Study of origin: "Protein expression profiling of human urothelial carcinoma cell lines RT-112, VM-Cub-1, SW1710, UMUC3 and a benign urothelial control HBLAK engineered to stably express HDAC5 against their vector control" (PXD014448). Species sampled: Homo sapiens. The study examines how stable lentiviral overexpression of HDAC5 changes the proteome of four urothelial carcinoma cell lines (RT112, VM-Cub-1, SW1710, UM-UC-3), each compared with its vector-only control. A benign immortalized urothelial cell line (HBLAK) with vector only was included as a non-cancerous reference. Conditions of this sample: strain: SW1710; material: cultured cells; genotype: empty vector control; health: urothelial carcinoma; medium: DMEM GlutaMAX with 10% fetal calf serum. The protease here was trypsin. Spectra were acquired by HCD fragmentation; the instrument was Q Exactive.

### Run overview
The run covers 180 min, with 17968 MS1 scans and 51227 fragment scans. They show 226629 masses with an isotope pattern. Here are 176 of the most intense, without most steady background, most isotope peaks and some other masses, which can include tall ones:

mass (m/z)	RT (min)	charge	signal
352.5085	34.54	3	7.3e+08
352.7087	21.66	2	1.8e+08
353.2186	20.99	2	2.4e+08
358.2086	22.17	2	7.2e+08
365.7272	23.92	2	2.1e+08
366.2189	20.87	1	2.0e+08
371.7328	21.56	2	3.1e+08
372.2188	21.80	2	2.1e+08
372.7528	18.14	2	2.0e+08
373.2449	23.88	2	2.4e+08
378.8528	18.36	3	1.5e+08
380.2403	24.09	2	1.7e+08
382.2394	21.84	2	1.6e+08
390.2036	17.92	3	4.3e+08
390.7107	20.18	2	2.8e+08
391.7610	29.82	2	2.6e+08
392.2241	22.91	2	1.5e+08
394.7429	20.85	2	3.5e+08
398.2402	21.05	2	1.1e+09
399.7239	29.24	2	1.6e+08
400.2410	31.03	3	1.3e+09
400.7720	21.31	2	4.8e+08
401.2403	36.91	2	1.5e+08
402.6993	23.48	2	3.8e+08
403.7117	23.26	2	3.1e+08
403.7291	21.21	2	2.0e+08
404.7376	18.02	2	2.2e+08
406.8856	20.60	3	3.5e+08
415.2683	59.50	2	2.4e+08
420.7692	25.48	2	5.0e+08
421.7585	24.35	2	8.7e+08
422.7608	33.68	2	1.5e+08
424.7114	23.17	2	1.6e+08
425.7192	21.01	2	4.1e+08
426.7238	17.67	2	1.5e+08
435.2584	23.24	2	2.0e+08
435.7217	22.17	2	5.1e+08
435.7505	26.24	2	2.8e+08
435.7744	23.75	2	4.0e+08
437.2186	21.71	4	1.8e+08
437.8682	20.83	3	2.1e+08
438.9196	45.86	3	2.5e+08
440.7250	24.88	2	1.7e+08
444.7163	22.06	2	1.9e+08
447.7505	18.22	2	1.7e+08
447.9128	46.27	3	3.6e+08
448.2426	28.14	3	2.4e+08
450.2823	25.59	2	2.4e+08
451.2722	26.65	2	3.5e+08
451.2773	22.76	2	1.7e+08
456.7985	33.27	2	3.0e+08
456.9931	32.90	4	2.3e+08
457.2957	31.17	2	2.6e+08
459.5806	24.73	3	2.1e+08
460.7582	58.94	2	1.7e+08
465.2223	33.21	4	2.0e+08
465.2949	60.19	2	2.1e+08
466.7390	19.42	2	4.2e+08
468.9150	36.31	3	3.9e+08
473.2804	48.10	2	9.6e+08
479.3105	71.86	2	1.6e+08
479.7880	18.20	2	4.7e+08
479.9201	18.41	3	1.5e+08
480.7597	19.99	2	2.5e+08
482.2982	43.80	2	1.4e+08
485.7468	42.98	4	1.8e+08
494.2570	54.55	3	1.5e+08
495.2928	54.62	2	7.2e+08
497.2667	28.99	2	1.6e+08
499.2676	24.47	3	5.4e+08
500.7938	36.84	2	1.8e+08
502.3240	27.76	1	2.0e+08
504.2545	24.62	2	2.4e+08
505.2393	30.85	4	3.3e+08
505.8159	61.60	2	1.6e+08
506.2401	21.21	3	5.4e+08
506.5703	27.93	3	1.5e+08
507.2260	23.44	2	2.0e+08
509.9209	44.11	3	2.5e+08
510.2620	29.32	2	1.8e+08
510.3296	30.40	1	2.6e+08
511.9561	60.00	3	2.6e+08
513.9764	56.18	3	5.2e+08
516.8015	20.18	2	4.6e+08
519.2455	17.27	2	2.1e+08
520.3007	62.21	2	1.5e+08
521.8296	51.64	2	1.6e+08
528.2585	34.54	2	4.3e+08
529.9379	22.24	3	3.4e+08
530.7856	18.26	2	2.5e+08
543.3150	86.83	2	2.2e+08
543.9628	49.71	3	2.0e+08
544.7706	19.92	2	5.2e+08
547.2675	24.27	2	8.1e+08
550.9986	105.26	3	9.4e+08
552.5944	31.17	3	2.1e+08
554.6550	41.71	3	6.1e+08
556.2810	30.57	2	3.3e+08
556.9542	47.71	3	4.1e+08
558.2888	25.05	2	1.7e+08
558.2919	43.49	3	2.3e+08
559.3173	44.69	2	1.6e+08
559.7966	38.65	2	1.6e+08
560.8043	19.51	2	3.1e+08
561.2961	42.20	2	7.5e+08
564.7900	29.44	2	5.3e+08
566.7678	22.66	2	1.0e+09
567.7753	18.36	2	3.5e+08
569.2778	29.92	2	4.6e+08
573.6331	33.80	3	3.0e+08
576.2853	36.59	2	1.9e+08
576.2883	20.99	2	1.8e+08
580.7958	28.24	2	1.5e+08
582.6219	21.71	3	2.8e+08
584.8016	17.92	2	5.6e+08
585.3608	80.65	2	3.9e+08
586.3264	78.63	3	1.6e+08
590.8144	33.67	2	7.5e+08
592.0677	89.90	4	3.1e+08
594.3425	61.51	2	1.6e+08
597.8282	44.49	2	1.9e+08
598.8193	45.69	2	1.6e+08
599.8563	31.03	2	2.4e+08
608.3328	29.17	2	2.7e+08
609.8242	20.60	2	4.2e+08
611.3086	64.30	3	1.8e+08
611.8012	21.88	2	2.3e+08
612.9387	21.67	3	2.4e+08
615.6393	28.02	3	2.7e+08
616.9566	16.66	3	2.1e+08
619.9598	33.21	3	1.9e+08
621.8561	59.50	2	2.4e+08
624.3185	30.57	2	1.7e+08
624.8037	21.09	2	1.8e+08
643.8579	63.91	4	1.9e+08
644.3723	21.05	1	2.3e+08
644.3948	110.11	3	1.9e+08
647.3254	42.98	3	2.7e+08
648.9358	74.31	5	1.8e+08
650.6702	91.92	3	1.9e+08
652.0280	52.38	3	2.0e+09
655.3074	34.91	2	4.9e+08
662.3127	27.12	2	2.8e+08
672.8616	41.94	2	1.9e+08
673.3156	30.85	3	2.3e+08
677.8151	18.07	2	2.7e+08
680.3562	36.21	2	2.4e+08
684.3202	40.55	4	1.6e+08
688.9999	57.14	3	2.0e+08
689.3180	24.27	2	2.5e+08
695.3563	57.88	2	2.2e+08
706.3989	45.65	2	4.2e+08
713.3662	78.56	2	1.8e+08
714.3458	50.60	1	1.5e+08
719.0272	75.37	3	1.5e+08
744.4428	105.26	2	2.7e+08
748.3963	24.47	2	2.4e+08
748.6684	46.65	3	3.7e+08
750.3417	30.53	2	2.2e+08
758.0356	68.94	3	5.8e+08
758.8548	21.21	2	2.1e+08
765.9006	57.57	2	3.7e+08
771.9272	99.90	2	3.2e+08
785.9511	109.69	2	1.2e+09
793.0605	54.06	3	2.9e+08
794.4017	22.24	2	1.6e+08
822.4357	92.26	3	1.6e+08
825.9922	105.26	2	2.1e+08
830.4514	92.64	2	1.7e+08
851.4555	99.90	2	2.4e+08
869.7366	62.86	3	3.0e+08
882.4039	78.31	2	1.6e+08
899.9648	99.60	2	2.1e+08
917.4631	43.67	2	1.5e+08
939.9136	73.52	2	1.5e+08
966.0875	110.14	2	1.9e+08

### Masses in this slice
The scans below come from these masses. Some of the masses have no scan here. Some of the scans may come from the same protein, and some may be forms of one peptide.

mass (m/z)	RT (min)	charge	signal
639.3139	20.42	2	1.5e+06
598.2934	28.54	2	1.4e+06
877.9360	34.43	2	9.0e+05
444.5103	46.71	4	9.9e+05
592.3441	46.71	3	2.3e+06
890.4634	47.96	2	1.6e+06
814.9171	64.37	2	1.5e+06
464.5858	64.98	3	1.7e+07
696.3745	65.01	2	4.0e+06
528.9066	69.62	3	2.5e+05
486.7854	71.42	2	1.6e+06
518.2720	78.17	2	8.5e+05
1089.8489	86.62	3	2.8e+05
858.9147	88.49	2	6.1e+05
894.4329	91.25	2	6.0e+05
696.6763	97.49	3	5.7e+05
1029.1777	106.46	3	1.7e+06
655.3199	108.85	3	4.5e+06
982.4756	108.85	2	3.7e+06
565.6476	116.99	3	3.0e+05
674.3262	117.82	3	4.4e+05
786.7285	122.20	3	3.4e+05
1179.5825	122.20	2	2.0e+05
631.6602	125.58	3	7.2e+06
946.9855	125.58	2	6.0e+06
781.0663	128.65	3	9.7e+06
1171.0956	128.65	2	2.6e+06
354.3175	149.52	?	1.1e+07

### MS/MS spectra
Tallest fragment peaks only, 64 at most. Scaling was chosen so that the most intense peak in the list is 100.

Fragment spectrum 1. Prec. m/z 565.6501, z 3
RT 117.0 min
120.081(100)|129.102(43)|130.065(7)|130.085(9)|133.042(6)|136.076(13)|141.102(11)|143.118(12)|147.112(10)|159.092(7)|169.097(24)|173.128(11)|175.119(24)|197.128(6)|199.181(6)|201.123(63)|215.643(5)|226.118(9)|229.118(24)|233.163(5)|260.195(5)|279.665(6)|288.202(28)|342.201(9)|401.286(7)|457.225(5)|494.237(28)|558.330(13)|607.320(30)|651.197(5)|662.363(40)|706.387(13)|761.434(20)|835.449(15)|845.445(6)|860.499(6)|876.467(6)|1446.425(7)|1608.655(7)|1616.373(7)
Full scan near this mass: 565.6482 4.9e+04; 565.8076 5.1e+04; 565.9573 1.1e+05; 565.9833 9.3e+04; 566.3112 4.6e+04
Best match: (cam)-LHDAIVEVVTC(cam)LLR [0.65] or LH(cam)DAIVEVVTC(cam)LLR [0.05]
From: Dynamin-1-like protein (DNM1L, O00429), if the peptide is right
Ions assigned under the best match: imm. C(cam) 133.042; a1+ 143.118; y1+ 175.119; y2+ 288.202; int. IVE 342.201; y3+ 401.286; b4+ 494.237; b5+ 607.320; y5+ 662.363; b6+ 706.387; y6+ 761.434; y7+ 860.499

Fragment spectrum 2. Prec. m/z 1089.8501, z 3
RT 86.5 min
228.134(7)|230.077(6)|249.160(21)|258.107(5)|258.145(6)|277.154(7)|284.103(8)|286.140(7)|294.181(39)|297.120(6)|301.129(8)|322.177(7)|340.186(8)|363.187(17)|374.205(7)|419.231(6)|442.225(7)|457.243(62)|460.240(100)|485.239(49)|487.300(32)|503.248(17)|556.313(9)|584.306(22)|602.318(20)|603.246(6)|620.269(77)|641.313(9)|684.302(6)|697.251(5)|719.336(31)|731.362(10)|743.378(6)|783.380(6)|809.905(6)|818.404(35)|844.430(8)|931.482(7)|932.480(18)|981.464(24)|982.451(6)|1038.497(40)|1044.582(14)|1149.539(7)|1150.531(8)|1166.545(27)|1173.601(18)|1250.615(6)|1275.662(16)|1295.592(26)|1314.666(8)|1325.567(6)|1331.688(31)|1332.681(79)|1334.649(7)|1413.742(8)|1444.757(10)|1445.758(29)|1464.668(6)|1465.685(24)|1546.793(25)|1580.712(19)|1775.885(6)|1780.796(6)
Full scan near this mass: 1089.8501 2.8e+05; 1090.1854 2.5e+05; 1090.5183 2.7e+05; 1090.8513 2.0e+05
Best match: EPLYVGVDDDKANATVDGLEQGYVVC(cam)PSEK [0.90]
From: ATP-dependent RNA helicase DDX18 (DDX18, Q9NVP1)
Ions assigned: int. LY-CO 249.160; int. EQ 258.107; y2-H2O+ 258.145; int. LY 277.154; int. DGL 286.140; b3-H2O+ 322.177; b3+ 340.186; y3+ 363.187; int. PLY 374.205; y4-H2O+ 442.225; y4+ 460.240; b4-H2O+ 485.239; b4+ 503.248; b5-H2O+ 584.306; b5+ 602.318; y5-NH3+ 603.246; y5+ 620.269; y6+ 719.336; y7+ 818.404; y8+ 981.464; y9+ 1038.497; y10-NH3+ 1149.539; y10+ 1166.545; y11+ 1295.592; y27++ 1464.668; y13+ 1465.685; y14+ 1580.712

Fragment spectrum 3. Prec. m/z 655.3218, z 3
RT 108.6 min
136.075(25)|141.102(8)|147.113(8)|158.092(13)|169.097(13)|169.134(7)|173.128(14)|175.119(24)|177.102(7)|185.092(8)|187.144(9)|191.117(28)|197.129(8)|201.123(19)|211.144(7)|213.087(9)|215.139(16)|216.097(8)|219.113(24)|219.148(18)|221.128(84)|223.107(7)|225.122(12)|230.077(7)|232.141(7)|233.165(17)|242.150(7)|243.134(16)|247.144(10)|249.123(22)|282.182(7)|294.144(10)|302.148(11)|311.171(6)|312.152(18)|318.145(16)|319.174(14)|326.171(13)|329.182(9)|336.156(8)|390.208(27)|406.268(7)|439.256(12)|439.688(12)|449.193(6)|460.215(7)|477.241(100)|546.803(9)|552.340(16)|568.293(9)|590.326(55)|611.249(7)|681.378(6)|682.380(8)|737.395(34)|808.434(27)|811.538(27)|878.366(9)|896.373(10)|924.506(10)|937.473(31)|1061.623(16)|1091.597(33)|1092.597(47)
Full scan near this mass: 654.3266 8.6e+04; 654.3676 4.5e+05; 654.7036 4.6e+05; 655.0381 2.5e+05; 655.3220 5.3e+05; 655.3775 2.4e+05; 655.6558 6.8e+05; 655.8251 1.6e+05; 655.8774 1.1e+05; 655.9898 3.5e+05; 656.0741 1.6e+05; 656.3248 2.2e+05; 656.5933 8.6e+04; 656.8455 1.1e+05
Best match: FAGGDYTTTIEAFISASGR [0.99]
From: Bifunctional glutamate/proline--tRNA ligase (EPRS1, P07814)
Ions assigned: imm. Y 136.075; y1-NH3+ 158.092; int. IS-CO 173.128; y1+ 175.119; int. TI-CO 187.144; a2+ 191.117; int. TI-H2O 197.129; int. IS 201.123; int. TI 215.139; int. ASG 216.097; b2+ 219.113; int. IE-H2O 225.122; int. GGD 230.077; y2+ 232.141; int. IE 243.134; y3-NH3+ 302.148; y3+ 319.174; y4+ 390.208; y5-NH3+ 460.215; y5+ 477.241; y6+ 590.326; b6+ 611.249; y7+ 737.395; y8+ 808.434; b9-H2O+ 896.373; y9+ 937.473

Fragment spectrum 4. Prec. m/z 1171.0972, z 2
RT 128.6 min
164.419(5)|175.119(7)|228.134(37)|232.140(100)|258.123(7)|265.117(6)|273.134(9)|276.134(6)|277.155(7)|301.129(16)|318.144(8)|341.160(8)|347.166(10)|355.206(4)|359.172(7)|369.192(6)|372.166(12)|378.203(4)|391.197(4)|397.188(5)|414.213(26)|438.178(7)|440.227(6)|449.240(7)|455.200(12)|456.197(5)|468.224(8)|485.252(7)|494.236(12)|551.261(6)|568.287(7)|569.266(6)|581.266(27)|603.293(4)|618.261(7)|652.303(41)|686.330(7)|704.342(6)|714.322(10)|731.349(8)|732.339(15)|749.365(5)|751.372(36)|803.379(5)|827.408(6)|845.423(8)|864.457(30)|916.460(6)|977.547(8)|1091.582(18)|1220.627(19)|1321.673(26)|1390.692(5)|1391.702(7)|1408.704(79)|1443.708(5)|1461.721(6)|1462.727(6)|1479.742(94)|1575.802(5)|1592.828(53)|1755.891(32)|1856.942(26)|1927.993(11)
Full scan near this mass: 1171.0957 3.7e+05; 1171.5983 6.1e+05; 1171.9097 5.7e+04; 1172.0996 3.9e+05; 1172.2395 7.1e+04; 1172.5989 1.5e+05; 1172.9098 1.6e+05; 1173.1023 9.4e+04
Best match: LNWATYLASTENIIVASFDGR [0.98]
From: Dipeptidyl peptidase 4 (DPP4, P27487)
Ions assigned: y1+ 175.119; b2+ 228.134; y2+ 232.140; int. WA 258.123; int. TY 265.117; int. NW-CO 273.134; int. YL 277.155; int. NW 301.129; int. WAT-H2O 341.160; y3+ 347.166; int. WAT 359.172; int. NWA 372.166; int. TYL 378.203; b3-NH3+ 397.188; b3+ 414.213; int. ATYL 449.240; b4-NH3+ 468.224; b4+ 485.252; y4+ 494.236; b5-H2O+ 568.287; b5-NH3+ 569.266; y5+ 581.266; y6+ 652.303; b6-H2O+ 731.349; b6-NH3+ 732.339; b6+ 749.365; y7+ 751.372; b7-NH3+ 845.423; y8+ 864.457; b8-NH3+ 916.460; y9+ 977.547; y10+ 1091.582; y11+ 1220.627; y12+ 1321.673; y13-H2O+ 1390.692; y13-H2O+ iso1 1391.702; y13+ 1408.704; y14-H2O+ 1461.721; y14-NH3+ 1462.727; y14+ 1479.742; y15-NH3+ 1575.802; y15+ 1592.828; y16+ 1755.891; y17+ 1856.942

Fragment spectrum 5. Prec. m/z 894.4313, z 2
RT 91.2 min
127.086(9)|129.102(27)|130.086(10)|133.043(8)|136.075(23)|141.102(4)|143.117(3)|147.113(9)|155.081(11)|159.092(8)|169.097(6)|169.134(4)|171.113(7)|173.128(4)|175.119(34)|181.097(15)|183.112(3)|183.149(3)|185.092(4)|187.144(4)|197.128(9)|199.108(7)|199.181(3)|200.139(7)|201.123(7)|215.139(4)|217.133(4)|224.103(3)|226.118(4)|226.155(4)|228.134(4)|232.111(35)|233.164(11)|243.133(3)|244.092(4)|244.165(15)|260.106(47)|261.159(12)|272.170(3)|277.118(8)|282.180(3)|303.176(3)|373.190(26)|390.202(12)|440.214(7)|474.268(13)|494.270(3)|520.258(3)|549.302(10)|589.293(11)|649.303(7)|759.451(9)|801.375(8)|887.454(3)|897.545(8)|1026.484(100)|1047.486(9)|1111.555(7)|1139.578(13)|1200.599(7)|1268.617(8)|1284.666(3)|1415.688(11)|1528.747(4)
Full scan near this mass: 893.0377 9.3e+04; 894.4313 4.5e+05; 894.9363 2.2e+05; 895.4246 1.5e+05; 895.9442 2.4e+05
Best match: C(cam)VIFEIPGAPDDEAVR [0.90]
From: Splicing factor 45 (RBM17, Q96I25)
Ions assigned: int. PG-CO 127.086; a1+ 133.043; int. AP-CO 141.102; int. AV-CO 143.117; int. PG 155.081; int. AP 169.097; int. AV 171.113; y1+ 175.119; int. EI-CO 215.139; int. PGA 226.118; a2+ 232.111; int. IF-CO 233.164; int. EI 243.133; b2+ 260.106; int. IF 261.159; int. FE 277.118; b3+ 373.190; int. IFE 390.202; y4+ 474.268; b4+ 520.258; y5+ 589.293; b5+ 649.303; y7+ 801.375; y10+ 1026.484; y11+ 1139.578; y12+ 1268.617; y13+ 1415.688; y14+ 1528.747

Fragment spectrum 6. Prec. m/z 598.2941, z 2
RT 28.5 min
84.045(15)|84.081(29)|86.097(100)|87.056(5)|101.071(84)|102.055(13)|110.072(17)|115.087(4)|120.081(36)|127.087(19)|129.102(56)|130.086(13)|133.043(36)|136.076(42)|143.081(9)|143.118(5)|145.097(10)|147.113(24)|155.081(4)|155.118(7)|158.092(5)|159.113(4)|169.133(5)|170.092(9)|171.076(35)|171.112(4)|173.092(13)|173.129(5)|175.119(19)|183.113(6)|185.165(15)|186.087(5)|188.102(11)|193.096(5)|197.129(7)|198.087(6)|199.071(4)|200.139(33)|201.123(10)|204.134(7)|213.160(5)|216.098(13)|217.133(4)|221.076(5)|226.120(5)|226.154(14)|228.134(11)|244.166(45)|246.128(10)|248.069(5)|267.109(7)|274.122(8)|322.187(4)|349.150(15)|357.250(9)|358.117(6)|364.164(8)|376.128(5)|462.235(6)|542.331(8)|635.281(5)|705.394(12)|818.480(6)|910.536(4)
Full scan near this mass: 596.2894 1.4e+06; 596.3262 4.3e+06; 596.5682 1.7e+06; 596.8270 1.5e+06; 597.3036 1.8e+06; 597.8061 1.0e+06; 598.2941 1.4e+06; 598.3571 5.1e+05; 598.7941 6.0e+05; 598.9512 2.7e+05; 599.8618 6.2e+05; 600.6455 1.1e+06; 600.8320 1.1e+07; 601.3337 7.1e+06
Best match: (cam)-GIYAVGDVC(cam)GK [0.70]
From: Glutathione reductase, mitochondrial (GSR, P00390), if the peptide is right
Ions assigned: imm. K-NH3 84.081; imm. L/I 86.097; a1+ 87.056; y1-H2O+ 129.102; y1-NH3+ 130.086; imm. C(cam) 133.043; imm. Y 136.076; y1+ 147.113; a2+ 200.139; y2+ 204.134; b2+ 228.134; y3+ 364.164; b4+ 462.235; y6+ 635.281

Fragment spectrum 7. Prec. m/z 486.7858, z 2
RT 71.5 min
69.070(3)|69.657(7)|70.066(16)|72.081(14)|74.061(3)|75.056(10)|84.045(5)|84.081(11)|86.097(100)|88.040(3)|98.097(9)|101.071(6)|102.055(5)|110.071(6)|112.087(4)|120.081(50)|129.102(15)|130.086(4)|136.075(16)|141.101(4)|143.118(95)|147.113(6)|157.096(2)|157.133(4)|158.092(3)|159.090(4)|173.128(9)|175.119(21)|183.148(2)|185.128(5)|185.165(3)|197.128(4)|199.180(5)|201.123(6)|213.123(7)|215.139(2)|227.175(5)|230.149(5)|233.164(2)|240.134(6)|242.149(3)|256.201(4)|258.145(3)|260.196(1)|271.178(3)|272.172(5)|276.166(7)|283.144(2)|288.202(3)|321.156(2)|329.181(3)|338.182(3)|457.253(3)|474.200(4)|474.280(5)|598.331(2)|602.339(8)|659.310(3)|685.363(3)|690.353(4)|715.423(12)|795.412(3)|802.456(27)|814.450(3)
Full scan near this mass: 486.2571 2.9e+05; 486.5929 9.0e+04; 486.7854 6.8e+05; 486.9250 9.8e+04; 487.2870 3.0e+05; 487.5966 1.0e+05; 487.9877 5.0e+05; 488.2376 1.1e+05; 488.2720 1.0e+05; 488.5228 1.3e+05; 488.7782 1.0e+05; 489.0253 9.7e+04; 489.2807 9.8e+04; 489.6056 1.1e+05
Best match: (cam)-ISLQWLR [0.90]
From: Dipeptidyl peptidase 4 (DPP4, P27487)
Ions assigned: imm. Q-NH3 84.045; imm. L/I 86.097; imm. Q 101.071; imm. R-NH3 112.087; a1+ 143.118; y1-NH3+ 158.092; imm. W 159.090; int. SL-CO 173.128; y1+ 175.119; int. SL 201.123; a2+ 230.149; b2-H2O+ 240.134; int. LQ 242.149; b2+ 258.145; y2-NH3+ 271.178; y2+ 288.202; int. SLQ 329.181; y3-NH3+ 457.253; y3+ 474.280; y4+ 602.339; b5+ 685.363; y5+ 715.423; y6+ 802.456

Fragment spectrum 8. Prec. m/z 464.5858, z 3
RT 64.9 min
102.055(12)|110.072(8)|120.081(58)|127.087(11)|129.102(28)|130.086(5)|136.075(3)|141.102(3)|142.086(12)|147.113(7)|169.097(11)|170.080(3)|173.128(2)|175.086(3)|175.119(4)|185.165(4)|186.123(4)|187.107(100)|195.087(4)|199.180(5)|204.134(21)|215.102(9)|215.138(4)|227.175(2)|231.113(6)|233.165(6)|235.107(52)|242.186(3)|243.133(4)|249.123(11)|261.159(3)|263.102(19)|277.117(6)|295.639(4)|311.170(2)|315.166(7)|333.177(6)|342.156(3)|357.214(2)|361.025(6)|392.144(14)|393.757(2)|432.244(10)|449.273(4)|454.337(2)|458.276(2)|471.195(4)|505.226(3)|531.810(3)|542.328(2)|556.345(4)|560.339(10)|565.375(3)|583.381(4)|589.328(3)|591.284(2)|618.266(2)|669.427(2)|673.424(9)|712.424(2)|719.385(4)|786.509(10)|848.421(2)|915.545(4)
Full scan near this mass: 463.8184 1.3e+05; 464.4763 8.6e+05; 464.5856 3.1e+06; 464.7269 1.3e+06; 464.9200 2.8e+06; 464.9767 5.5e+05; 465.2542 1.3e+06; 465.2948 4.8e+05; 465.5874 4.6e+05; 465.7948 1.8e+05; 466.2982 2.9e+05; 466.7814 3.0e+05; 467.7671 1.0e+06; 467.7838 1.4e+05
Best match: DVDFELIKVEGK [0.99]
From: T-complex protein 1 subunit epsilon (CCT5, P48643)
Ions assigned: imm. E 102.055; imm. F 120.081; y1-H2O+ 129.102; y1-NH3+ 130.086; y1+ 147.113; y2-H2O+ 186.123; a2+ 187.107; int. LI-CO 199.180; y2+ 204.134; b2+ 215.102; int. EL-CO 215.138; int. LI 227.175; int. DF-CO 235.107; int. IK 242.186; int. EL 243.133; int. FE-CO 249.123; int. DF 263.102; int. FE 277.117; y3-H2O+ 315.166; y3+ 333.177; int. KVE 357.214; int. DFE 392.144; y7++ 393.757; y4+ 432.244; y8-H2O++ 449.273; int. LIKV 454.337; y8++ 458.276; int. DFEL 505.226; y9++ 531.810; y5-H2O+ 542.328; y5+ 560.339; y10++ 589.328; y6+ 673.424; y7+ 786.509; y8+ 915.545

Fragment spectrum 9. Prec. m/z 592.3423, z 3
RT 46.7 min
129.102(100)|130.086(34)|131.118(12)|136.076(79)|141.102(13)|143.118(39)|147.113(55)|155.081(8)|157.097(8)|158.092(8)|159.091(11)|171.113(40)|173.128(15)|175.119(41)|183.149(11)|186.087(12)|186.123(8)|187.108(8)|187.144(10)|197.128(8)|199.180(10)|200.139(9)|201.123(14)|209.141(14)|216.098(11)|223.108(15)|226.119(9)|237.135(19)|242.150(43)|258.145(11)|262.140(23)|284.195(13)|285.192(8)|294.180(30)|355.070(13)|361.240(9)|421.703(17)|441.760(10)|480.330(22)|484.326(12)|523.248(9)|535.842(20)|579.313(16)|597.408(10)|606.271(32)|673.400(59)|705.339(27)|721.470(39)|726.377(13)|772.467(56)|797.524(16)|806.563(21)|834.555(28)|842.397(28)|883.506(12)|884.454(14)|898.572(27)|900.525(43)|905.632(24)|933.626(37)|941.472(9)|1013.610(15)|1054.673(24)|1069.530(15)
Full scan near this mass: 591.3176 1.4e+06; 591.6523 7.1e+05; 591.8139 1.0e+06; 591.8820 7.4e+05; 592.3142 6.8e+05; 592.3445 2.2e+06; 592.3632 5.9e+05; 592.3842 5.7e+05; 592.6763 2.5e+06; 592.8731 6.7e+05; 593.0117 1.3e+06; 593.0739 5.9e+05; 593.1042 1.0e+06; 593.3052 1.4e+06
Best match: RPLILQLVHVSQEDK [0.99]
From: Dynamin-1-like protein (DNM1L, O00429)
Ions assigned: y1-H2O+ 129.102; y1-NH3+ 130.086; y1+ 147.113; b3-H2O++ 175.119; b2-NH3+ 237.135; y2+ 262.140; b6++ 361.240; y7++ 421.703; b4+ 480.330; b9++ 535.842; y5+ 606.271; y6+ 705.339; b6+ 721.470; a7+ 806.563; b7+ 834.555; y7+ 842.397; a8+ 905.632; b8+ 933.626; y8+ 941.472

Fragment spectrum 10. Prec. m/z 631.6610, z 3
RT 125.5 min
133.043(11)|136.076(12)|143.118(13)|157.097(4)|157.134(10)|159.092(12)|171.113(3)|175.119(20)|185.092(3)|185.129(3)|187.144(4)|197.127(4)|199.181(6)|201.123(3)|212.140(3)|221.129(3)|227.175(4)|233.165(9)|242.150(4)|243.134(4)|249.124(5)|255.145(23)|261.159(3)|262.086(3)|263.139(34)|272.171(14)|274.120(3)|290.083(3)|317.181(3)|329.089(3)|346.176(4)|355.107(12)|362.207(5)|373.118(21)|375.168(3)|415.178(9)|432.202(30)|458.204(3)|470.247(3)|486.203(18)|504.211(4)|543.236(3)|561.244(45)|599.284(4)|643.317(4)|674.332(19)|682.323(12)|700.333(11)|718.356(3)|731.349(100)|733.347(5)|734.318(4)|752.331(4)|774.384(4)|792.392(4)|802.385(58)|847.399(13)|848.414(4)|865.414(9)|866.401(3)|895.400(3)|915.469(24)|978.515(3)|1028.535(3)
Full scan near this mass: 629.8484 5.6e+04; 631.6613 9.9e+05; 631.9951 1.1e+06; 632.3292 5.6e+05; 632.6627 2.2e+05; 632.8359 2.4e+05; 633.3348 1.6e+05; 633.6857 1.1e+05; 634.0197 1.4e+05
Best match: ETC(cam)LITFLLAGIEC(cam)PR [0.99]
From: Staphylococcal nuclease domain-containing protein 1 (SND1, Q7KZF4)
Ions assigned: imm. C(cam) 133.043; int. GI-CO 143.118; int. LA-CO 157.134; int. GI 171.113; y1+ 175.119; int. LA 185.129; int. LI-CO 199.181; int. TF-CO 221.129; int. LI 227.175; int. FL-CO 233.165; int. LAG 242.150; int. IE 243.134; int. TF 249.124; y2-NH3+ 255.145; int. FL 261.159; int. TC(cam) 262.086; y2+ 272.171; int. C(cam)L 274.120; int. EC(cam) 290.083; int. ITF 362.207; b3-H2O+ 373.118; int. TC(cam)L 375.168; y3-NH3+ 415.178; y3+ 432.202; b4-H2O+ 486.203; b4+ 504.211; y4-H2O+ 543.236; y4+ 561.244; b5-H2O+ 599.284; y5+ 674.332; b6-H2O+ 700.333; y6+ 731.349; y7+ 802.385; b7-H2O+ 847.399; b7+ 865.414; y8+ 915.469

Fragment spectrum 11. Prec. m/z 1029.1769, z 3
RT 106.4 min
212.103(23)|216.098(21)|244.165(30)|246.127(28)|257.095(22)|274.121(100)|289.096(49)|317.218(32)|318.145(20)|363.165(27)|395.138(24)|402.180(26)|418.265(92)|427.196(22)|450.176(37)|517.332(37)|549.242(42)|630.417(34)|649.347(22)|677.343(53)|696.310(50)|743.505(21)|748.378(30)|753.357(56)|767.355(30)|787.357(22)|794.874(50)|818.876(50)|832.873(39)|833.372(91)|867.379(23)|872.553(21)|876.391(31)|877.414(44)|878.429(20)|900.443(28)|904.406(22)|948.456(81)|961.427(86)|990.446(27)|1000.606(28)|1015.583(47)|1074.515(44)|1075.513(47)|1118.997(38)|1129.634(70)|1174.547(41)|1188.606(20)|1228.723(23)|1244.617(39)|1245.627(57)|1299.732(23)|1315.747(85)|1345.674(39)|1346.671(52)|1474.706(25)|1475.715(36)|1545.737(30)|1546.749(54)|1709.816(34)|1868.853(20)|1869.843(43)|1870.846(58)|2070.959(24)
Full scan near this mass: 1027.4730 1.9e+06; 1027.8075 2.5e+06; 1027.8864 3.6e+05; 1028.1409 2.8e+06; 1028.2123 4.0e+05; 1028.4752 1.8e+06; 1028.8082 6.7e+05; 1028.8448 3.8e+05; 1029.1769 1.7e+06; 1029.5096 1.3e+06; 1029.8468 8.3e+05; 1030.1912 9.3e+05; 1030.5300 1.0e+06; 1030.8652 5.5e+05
Best match: ASKYSGSQM(ox)EILAN(deam)QLTGLMDMKIFYK via the M+1 peak [0.30] or ASKYSGSQM(ox)EILANQLTGLMDMKIFYK via the M+2 peak [0.20] or ASKYSGSQ(deam)M(ox)EILANQLTGLMDMKIFYK via the M+1 peak [0.05] or ASKYSGSQM(ox)EILANQ(deam)LTGLMDMKIFYK via the M+1 peak [0.05]
From: Sortilin-related receptor (SORL1, Q92673), if the peptide is right
Ions assigned under the best match: y15-H2O++ 878.429; y8+ 1075.513; y9+ 1188.606; y10+ 1245.627; y11+ 1346.671

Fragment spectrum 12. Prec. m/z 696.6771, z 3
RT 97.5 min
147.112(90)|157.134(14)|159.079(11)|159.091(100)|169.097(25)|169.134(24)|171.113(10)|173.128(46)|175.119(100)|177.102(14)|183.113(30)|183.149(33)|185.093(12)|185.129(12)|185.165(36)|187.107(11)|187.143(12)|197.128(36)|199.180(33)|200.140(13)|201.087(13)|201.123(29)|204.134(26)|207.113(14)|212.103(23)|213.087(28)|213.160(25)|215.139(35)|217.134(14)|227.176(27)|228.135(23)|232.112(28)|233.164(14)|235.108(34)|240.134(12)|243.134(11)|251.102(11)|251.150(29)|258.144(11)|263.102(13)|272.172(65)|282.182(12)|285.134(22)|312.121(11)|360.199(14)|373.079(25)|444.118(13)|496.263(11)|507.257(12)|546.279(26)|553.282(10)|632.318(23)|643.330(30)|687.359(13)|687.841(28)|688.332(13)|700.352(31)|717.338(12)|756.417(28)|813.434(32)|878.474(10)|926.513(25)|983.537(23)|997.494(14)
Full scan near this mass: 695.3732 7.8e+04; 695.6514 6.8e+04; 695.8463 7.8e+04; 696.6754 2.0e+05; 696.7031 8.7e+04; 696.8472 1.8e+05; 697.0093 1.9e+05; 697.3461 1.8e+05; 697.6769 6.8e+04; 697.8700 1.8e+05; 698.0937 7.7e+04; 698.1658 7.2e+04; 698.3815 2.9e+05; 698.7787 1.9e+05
Best match: FHDFLGDSWGILFSH(cam)PR [0.70]
From: Peroxiredoxin-6 (PRDX6, P30041), if the peptide is right
Ions assigned: imm. W 159.091; y1+ 175.119; y2+ 272.172; b2+ 285.134; y4+ 553.282; y5+ 700.352; b6+ 717.338; y6+ 813.434; y7+ 926.513; y8+ 983.537

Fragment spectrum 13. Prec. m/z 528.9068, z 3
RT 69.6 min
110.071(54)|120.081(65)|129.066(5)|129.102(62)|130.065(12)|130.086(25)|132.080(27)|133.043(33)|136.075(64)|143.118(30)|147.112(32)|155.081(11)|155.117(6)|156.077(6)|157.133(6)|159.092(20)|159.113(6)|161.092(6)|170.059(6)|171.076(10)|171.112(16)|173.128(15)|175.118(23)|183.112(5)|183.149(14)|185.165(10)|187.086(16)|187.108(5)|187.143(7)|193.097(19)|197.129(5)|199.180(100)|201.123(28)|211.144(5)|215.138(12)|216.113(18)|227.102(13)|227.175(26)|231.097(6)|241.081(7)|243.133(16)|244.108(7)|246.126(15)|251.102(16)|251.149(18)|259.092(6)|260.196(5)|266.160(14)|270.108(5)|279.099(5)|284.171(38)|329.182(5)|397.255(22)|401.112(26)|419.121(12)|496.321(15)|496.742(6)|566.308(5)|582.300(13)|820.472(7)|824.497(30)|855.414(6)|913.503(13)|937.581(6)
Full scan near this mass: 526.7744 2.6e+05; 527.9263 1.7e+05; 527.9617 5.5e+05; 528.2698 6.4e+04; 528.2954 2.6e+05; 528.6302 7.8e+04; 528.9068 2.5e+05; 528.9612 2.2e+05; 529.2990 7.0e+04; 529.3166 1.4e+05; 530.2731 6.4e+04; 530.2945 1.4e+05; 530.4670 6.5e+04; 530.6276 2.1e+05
Best match: GWDYAHC(cam)LPYFR [0.99]
From: Choline dehydrogenase, mitochondrial (CHDH, Q8NE62)
Ions assigned: imm. H 110.071; imm. F 120.081; imm. C(cam) 133.043; imm. Y 136.075; imm. W 159.092; y1+ 175.118; a2+ 216.113; b2+ 244.108; y7++ 496.742; y4+ 582.300; y6+ 855.414

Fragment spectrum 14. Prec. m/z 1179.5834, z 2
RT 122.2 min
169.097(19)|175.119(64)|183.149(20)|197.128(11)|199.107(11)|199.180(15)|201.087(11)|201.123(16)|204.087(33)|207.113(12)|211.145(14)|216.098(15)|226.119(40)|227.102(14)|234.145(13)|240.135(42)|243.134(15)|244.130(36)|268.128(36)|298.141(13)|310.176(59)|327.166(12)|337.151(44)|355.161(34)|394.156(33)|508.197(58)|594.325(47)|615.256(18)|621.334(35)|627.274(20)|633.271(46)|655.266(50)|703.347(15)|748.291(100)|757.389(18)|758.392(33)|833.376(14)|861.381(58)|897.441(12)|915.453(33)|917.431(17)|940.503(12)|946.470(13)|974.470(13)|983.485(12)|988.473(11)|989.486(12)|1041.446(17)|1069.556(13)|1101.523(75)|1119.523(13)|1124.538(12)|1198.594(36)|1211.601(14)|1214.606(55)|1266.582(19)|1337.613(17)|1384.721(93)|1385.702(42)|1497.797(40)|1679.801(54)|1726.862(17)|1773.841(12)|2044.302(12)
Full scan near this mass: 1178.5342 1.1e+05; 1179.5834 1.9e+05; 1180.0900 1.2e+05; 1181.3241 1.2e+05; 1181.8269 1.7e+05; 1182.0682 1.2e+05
Best match: C(pyrocam)VDKFDIIGIIGEGTYGQVYK [0.70]
From: Cyclin-dependent kinase 13 (CDK13, Q14004) (or a close relative), if the peptide is right
Ions assigned: y2+ 310.176; y5+ 594.325; b5-H2O+ 615.256; b5+ 633.271; b6+ 748.291; y6+ 757.389; b7+ 861.381; y8-H2O+ 897.441; y8+ 915.453; a8+ 946.470; b8+ 974.470; y10+ 1101.523; y11+ 1214.606; y13+ 1384.721; y14+ 1497.797

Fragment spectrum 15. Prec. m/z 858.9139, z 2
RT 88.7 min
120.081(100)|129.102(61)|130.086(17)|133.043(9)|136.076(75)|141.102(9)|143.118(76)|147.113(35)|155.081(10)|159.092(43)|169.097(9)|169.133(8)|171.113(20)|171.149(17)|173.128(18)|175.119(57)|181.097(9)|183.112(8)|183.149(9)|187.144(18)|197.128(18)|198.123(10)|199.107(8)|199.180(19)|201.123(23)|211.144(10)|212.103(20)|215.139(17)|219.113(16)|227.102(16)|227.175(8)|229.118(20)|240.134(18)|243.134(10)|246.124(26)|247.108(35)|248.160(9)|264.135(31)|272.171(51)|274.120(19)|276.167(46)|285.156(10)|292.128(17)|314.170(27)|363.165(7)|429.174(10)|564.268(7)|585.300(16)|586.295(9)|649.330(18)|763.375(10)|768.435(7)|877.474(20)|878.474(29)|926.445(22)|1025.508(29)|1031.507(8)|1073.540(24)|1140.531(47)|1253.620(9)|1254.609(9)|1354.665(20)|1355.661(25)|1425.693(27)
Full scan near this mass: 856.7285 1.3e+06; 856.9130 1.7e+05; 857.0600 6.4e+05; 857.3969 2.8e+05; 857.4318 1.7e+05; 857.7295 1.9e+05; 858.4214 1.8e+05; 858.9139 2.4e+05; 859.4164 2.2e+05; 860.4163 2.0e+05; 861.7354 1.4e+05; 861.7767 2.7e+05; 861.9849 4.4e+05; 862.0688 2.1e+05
Best match: QYATLDVYNPFETR [0.99]
From: Secretory carrier-associated membrane protein 3 (SCAMP3, O14828)
Ions assigned: imm. F 120.081; imm. Y 136.076; y1+ 175.119; a2+ 264.135; b2-H2O+ 274.120; y2+ 276.167; b2+ 292.128; b3+ 363.165; y5+ 649.330; y6+ 763.375; y7+ 926.445; y8+ 1025.508; y9+ 1140.531; y10+ 1253.620; y11+ 1354.665; y11+ iso1 1355.661; y12+ 1425.693

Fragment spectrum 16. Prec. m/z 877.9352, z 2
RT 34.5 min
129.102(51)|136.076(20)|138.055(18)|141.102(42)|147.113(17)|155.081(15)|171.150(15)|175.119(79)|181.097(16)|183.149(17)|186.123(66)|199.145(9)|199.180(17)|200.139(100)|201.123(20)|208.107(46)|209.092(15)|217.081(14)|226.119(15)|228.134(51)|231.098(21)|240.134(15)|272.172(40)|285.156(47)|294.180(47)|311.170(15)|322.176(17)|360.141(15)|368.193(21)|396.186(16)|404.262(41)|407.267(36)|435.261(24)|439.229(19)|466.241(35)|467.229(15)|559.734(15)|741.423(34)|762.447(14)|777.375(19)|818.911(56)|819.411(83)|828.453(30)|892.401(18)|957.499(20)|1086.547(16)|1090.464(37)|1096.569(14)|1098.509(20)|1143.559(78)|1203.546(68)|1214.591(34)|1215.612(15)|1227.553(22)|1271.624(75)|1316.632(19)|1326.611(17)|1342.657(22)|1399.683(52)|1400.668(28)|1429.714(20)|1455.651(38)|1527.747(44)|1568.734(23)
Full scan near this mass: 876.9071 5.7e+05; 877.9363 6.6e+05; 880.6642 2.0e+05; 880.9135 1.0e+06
Best match: not identified

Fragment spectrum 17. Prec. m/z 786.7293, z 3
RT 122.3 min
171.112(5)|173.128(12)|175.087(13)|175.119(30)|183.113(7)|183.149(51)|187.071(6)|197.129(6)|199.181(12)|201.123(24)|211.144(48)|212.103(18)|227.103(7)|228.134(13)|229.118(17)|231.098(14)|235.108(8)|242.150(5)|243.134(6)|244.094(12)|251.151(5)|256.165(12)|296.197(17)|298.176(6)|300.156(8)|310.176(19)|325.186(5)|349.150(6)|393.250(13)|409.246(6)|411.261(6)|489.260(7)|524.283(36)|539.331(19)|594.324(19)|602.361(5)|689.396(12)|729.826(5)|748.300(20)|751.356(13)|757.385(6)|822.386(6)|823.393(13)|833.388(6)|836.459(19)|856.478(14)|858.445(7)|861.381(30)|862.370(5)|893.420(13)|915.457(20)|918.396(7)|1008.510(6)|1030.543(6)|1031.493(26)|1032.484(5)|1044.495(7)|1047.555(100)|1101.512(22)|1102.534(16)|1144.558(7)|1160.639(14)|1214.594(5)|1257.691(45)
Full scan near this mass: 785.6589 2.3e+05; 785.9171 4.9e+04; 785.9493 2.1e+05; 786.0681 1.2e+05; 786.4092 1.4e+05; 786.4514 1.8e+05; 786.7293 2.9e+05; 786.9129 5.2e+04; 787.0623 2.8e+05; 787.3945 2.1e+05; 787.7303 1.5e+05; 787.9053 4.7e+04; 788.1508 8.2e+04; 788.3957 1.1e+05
Best match: C(pyrocam)VDKFDIIGIIGEGTYGQVYK [0.70]
From: Cyclin-dependent kinase 13 (CDK13, Q14004) (or a close relative), if the peptide is right
Ions assigned: int. GEG 244.094; int. IGE 300.156; y2+ 310.176; int. YGQ 349.150; y3+ 409.246; y5+ 594.324; b6+ 748.300; y6+ 757.385; a7+ 833.388; y7+ 858.445; b7+ 861.381; y8+ 915.457; b9+ 1031.493; y9+ 1044.495; y10+ 1101.512; b10+ 1144.558; y11+ 1214.594

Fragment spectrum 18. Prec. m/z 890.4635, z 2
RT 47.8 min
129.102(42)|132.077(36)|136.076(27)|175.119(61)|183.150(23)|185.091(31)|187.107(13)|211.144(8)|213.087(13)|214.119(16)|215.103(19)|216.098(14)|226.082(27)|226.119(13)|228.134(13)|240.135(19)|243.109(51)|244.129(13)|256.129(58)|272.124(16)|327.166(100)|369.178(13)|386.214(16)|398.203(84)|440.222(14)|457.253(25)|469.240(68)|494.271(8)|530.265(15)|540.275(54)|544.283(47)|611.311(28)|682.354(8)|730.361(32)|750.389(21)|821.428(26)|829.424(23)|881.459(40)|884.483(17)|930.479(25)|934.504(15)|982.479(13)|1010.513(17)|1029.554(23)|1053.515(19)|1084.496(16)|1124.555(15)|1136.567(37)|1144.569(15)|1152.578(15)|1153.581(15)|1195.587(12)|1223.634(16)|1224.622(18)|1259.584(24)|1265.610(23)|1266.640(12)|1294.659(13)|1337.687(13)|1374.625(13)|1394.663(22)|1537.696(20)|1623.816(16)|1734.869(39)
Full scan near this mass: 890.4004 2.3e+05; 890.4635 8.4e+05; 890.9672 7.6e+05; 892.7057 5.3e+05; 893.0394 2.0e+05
Best match: IRNGRGAAGGAEQPGPGGR via the M+2 peak [0.75] or IRN(deam)GRGAAGGAEQPGPGGR via the M+1 peak [0.10]
From: Ethanolamine-phosphate cytidylyltransferase (PCYT2, Q99447)
Ions assigned under the best match: y1+ 175.119; y4+ 386.214; b13-NH3++ 611.311; y11+ 982.479; y12+ 1053.515; y13+ 1124.555; y15+ 1337.687; y16+ 1394.663

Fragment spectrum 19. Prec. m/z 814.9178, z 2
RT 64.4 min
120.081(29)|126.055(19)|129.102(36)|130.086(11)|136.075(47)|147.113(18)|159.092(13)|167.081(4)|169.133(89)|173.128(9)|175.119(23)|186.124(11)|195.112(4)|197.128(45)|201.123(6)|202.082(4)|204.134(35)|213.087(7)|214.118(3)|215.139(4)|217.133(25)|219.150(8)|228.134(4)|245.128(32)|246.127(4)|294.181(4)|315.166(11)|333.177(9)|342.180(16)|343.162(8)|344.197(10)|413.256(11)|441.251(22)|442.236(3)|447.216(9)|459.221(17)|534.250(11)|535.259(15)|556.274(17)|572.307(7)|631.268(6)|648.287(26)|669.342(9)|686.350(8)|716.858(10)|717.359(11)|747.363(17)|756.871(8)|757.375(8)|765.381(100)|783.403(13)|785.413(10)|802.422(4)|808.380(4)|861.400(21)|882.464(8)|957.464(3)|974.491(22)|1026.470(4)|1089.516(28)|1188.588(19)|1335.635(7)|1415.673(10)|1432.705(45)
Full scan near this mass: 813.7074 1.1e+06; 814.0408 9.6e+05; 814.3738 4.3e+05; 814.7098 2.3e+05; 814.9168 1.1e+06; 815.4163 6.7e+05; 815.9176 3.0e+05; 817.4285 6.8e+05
Best match: VPPFVDLNVNSNEGK [0.99]
From: ATP-dependent RNA helicase DDX18 (DDX18, Q9NVP1)
Ions assigned: imm. F 120.081; y1-H2O+ 129.102; y1-NH3+ 130.086; y1+ 147.113; a2+ 169.133; y2-H2O+ 186.124; int. PP 195.112; b2+ 197.128; int. NS 202.082; y2+ 204.134; int. NV 214.118; int. PF-CO 217.133; int. LN 228.134; int. PF 245.128; b3+ 294.181; y3-H2O+ 315.166; y3+ 333.177; int. PPF 342.180; int. DLN 343.162; int. PFV 344.197; a4+ 413.256; b4+ 441.251; y4+ 447.216; int. PFVD 459.221; y5+ 534.250; int. PPFVD 556.274; int. PFVDL 572.307; y6-NH3+ 631.268; y6+ 648.287; int. PFVDLN 686.350; y13++ 716.858; y13++ iso1 717.359; y7+ 747.363; y14-NH3++ 756.871; y14-NH3++ iso1 757.375; y14++ 765.381; y8+ 861.400; b8+ 882.464; y9-NH3+ 957.464; y9+ 974.491; y10+ 1089.516; y11+ 1188.588; y12+ 1335.635; y13-NH3+ 1415.673; y13+ 1432.705

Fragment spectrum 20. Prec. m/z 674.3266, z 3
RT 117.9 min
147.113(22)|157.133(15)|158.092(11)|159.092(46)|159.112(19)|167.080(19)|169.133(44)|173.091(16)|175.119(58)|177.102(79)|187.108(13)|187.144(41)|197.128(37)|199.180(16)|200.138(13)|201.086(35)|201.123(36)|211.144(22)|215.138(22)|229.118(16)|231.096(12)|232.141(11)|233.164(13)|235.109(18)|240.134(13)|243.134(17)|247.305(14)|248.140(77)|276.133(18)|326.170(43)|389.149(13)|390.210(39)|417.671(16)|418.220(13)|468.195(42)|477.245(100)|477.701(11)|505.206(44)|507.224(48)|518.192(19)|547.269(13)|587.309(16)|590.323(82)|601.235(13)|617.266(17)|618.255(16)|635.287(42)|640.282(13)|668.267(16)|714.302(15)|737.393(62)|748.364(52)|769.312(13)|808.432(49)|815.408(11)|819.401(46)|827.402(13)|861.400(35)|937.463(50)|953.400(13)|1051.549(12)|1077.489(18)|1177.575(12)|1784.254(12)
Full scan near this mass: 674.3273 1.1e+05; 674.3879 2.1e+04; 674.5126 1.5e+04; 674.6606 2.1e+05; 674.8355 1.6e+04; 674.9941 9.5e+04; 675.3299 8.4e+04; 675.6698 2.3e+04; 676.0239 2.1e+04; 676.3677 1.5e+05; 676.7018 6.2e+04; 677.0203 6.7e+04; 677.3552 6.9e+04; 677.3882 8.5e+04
Against scan 3, the neutral mass is about 57.01 Da heavier. The peaks in common include scan 3's y1+, y2+, y4+, y5+, y6+, y7+, y8+ and y9+. Shifted by that mass: that scan's b2+ to 276.133, b6+ to 668.267.
Best match: (cam)-FAGGDYTTTIEAFISASGR [0.75]
From: Bifunctional glutamate/proline--tRNA ligase (EPRS1, P07814), if the peptide is right
Ions assigned: y1-NH3+ 158.092; int. EA-CO 173.091; y1+ 175.119; a1+ 177.102; int. TI-CO 187.144; int. TI-H2O 197.128; int. EA 201.086; int. IS 201.123; int. TI 215.138; y2+ 232.141; int. IE 243.134; a2+ 248.140; b2+ 276.133; y4+ 390.210; y5+ 477.245; b5+ 505.206; y6+ 590.323; b6+ 668.267; y7+ 737.393; b7+ 769.312; y8+ 808.432; y9+ 937.463; b9-H2O+ 953.400

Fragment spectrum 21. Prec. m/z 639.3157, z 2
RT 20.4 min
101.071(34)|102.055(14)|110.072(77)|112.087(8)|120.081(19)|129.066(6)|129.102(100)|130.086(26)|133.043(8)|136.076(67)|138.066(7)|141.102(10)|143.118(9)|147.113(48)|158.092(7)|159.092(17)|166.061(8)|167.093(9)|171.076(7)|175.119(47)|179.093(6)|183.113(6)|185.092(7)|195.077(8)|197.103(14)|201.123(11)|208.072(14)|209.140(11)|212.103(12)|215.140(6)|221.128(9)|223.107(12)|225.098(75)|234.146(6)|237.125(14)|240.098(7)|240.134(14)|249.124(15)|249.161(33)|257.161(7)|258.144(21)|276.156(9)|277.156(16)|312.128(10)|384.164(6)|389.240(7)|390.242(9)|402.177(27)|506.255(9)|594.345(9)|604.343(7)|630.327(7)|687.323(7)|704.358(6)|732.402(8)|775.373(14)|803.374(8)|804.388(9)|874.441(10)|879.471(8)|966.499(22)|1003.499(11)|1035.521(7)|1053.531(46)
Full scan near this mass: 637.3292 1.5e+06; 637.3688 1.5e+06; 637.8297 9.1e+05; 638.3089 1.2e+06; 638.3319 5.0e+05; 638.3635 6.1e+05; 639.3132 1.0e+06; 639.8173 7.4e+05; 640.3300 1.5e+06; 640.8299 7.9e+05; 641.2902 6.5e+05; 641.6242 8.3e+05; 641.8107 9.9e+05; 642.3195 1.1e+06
Best match: SHSSFQASLTGR [0.99]
From: Transmembrane protein 214 (TMEM214, Q6NUQ4)
Ions assigned: imm. Q 101.071; imm. H 110.072; imm. R-NH3 112.087; imm. F 120.081; y1-NH3+ 158.092; y1+ 175.119; a2+ 197.103; b2+ 225.098; b3+ 312.128; y6+ 604.343; y7+ 732.402; y8+ 879.471; y9+ 966.499; y10-H2O+ 1035.521; y10+ 1053.531

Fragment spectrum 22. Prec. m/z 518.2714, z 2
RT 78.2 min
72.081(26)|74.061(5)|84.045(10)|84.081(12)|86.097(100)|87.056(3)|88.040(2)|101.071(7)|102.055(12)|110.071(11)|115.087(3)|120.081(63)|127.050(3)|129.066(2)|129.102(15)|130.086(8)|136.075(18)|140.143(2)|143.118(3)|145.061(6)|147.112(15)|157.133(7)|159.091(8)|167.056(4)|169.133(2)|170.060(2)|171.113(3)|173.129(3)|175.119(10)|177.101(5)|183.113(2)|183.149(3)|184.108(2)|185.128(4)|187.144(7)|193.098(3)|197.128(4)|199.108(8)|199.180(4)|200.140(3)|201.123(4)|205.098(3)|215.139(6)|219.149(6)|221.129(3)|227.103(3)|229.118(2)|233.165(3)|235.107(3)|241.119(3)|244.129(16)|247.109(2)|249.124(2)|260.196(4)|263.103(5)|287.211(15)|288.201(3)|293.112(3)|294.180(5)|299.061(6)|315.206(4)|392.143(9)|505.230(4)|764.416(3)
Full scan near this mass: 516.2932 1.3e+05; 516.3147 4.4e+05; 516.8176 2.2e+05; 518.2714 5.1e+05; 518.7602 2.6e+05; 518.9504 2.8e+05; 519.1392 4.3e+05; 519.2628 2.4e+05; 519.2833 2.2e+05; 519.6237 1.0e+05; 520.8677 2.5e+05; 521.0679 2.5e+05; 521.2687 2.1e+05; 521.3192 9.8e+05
Best match: (cam)-DVDFELIK [0.25]
From: T-complex protein 1 subunit epsilon (CCT5, P48643), if the peptide is right
Ions assigned: imm. V 72.081; imm. E-H2O 84.045; imm. K-NH3 84.081; imm. L/I 86.097; imm. D 88.040; imm. E 102.055; imm. F 120.081; y1-H2O+ 129.102; y1-NH3+ 130.086; a1+ 145.061; y1+ 147.112; int. DF-CO 235.107; a2+ 244.129; y2+ 260.196; int. DF 263.103; int. DFE 392.143; int. DFEL 505.230; y6+ 764.416

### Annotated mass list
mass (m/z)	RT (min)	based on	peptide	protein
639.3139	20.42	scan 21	SHSSFQASLTGR	TMEM214
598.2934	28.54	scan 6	(cam)-GIYAVGDVC(cam)GK (uncertain)	GSR, if the peptide is right
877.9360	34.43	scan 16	not assigned	-
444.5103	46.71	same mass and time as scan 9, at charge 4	RPLILQLVHVSQEDK	DNM1L
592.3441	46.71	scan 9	RPLILQLVHVSQEDK	DNM1L
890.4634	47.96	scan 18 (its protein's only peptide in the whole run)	IRNGRGAAGGAEQPGPGGR via the M+2 peak (uncertain)	PCYT2 (rests on one peptide)
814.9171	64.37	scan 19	VPPFVDLNVNSNEGK	DDX18
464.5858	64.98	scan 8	DVDFELIKVEGK	CCT5
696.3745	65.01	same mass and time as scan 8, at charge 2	DVDFELIKVEGK	CCT5
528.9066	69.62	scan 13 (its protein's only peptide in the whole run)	GWDYAHC(cam)LPYFR	CHDH (rests on one peptide)
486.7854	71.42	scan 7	(cam)-ISLQWLR	DPP4
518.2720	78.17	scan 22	(cam)-DVDFELIK (only a guess)	CCT5, if the peptide is right
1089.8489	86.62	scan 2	EPLYVGVDDDKANATVDGLEQGYVVC(cam)PSEK	DDX18
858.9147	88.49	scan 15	QYATLDVYNPFETR	SCAMP3
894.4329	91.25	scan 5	C(cam)VIFEIPGAPDDEAVR	RBM17
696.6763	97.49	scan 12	FHDFLGDSWGILFSH(cam)PR (uncertain)	PRDX6, if the peptide is right
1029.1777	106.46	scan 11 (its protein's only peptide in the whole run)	ASKYSGSQM(ox)EILAN(deam)QLTGLMDMKIFYK via the M+1 peak (only a guess)	SORL1, if the peptide is right (rests on one peptide)
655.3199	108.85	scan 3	FAGGDYTTTIEAFISASGR	EPRS1
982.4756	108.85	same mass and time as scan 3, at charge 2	FAGGDYTTTIEAFISASGR	EPRS1
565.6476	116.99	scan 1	(cam)-LHDAIVEVVTC(cam)LLR (uncertain)	DNM1L, if the peptide is right
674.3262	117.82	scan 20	(cam)-FAGGDYTTTIEAFISASGR (uncertain)	EPRS1, if the peptide is right
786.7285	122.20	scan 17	C(pyrocam)VDKFDIIGIIGEGTYGQVYK (uncertain)	CDK13 (or a close relative), if the peptide is right
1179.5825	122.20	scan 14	C(pyrocam)VDKFDIIGIIGEGTYGQVYK (uncertain)	CDK13 (or a close relative), if the peptide is right
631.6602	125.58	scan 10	ETC(cam)LITFLLAGIEC(cam)PR	SND1
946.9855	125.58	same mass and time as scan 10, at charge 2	ETC(cam)LITFLLAGIEC(cam)PR	SND1
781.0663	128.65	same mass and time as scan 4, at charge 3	LNWATYLASTENIIVASFDGR	DPP4
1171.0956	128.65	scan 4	LNWATYLASTENIIVASFDGR	DPP4
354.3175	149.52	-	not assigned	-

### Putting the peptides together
- Scans 2 and 19: 2 peptides of ATP-dependent RNA helicase DDX18 (DDX18, Q9NVP1). These scans cover residues 382-411 and 617-631 of its 670 residues.
- Scans 4 and 7: 2 peptides of Dipeptidyl peptidase 4 (DPP4, P27487). These scans cover residues 311-317 and 561-581 of its 766 residues.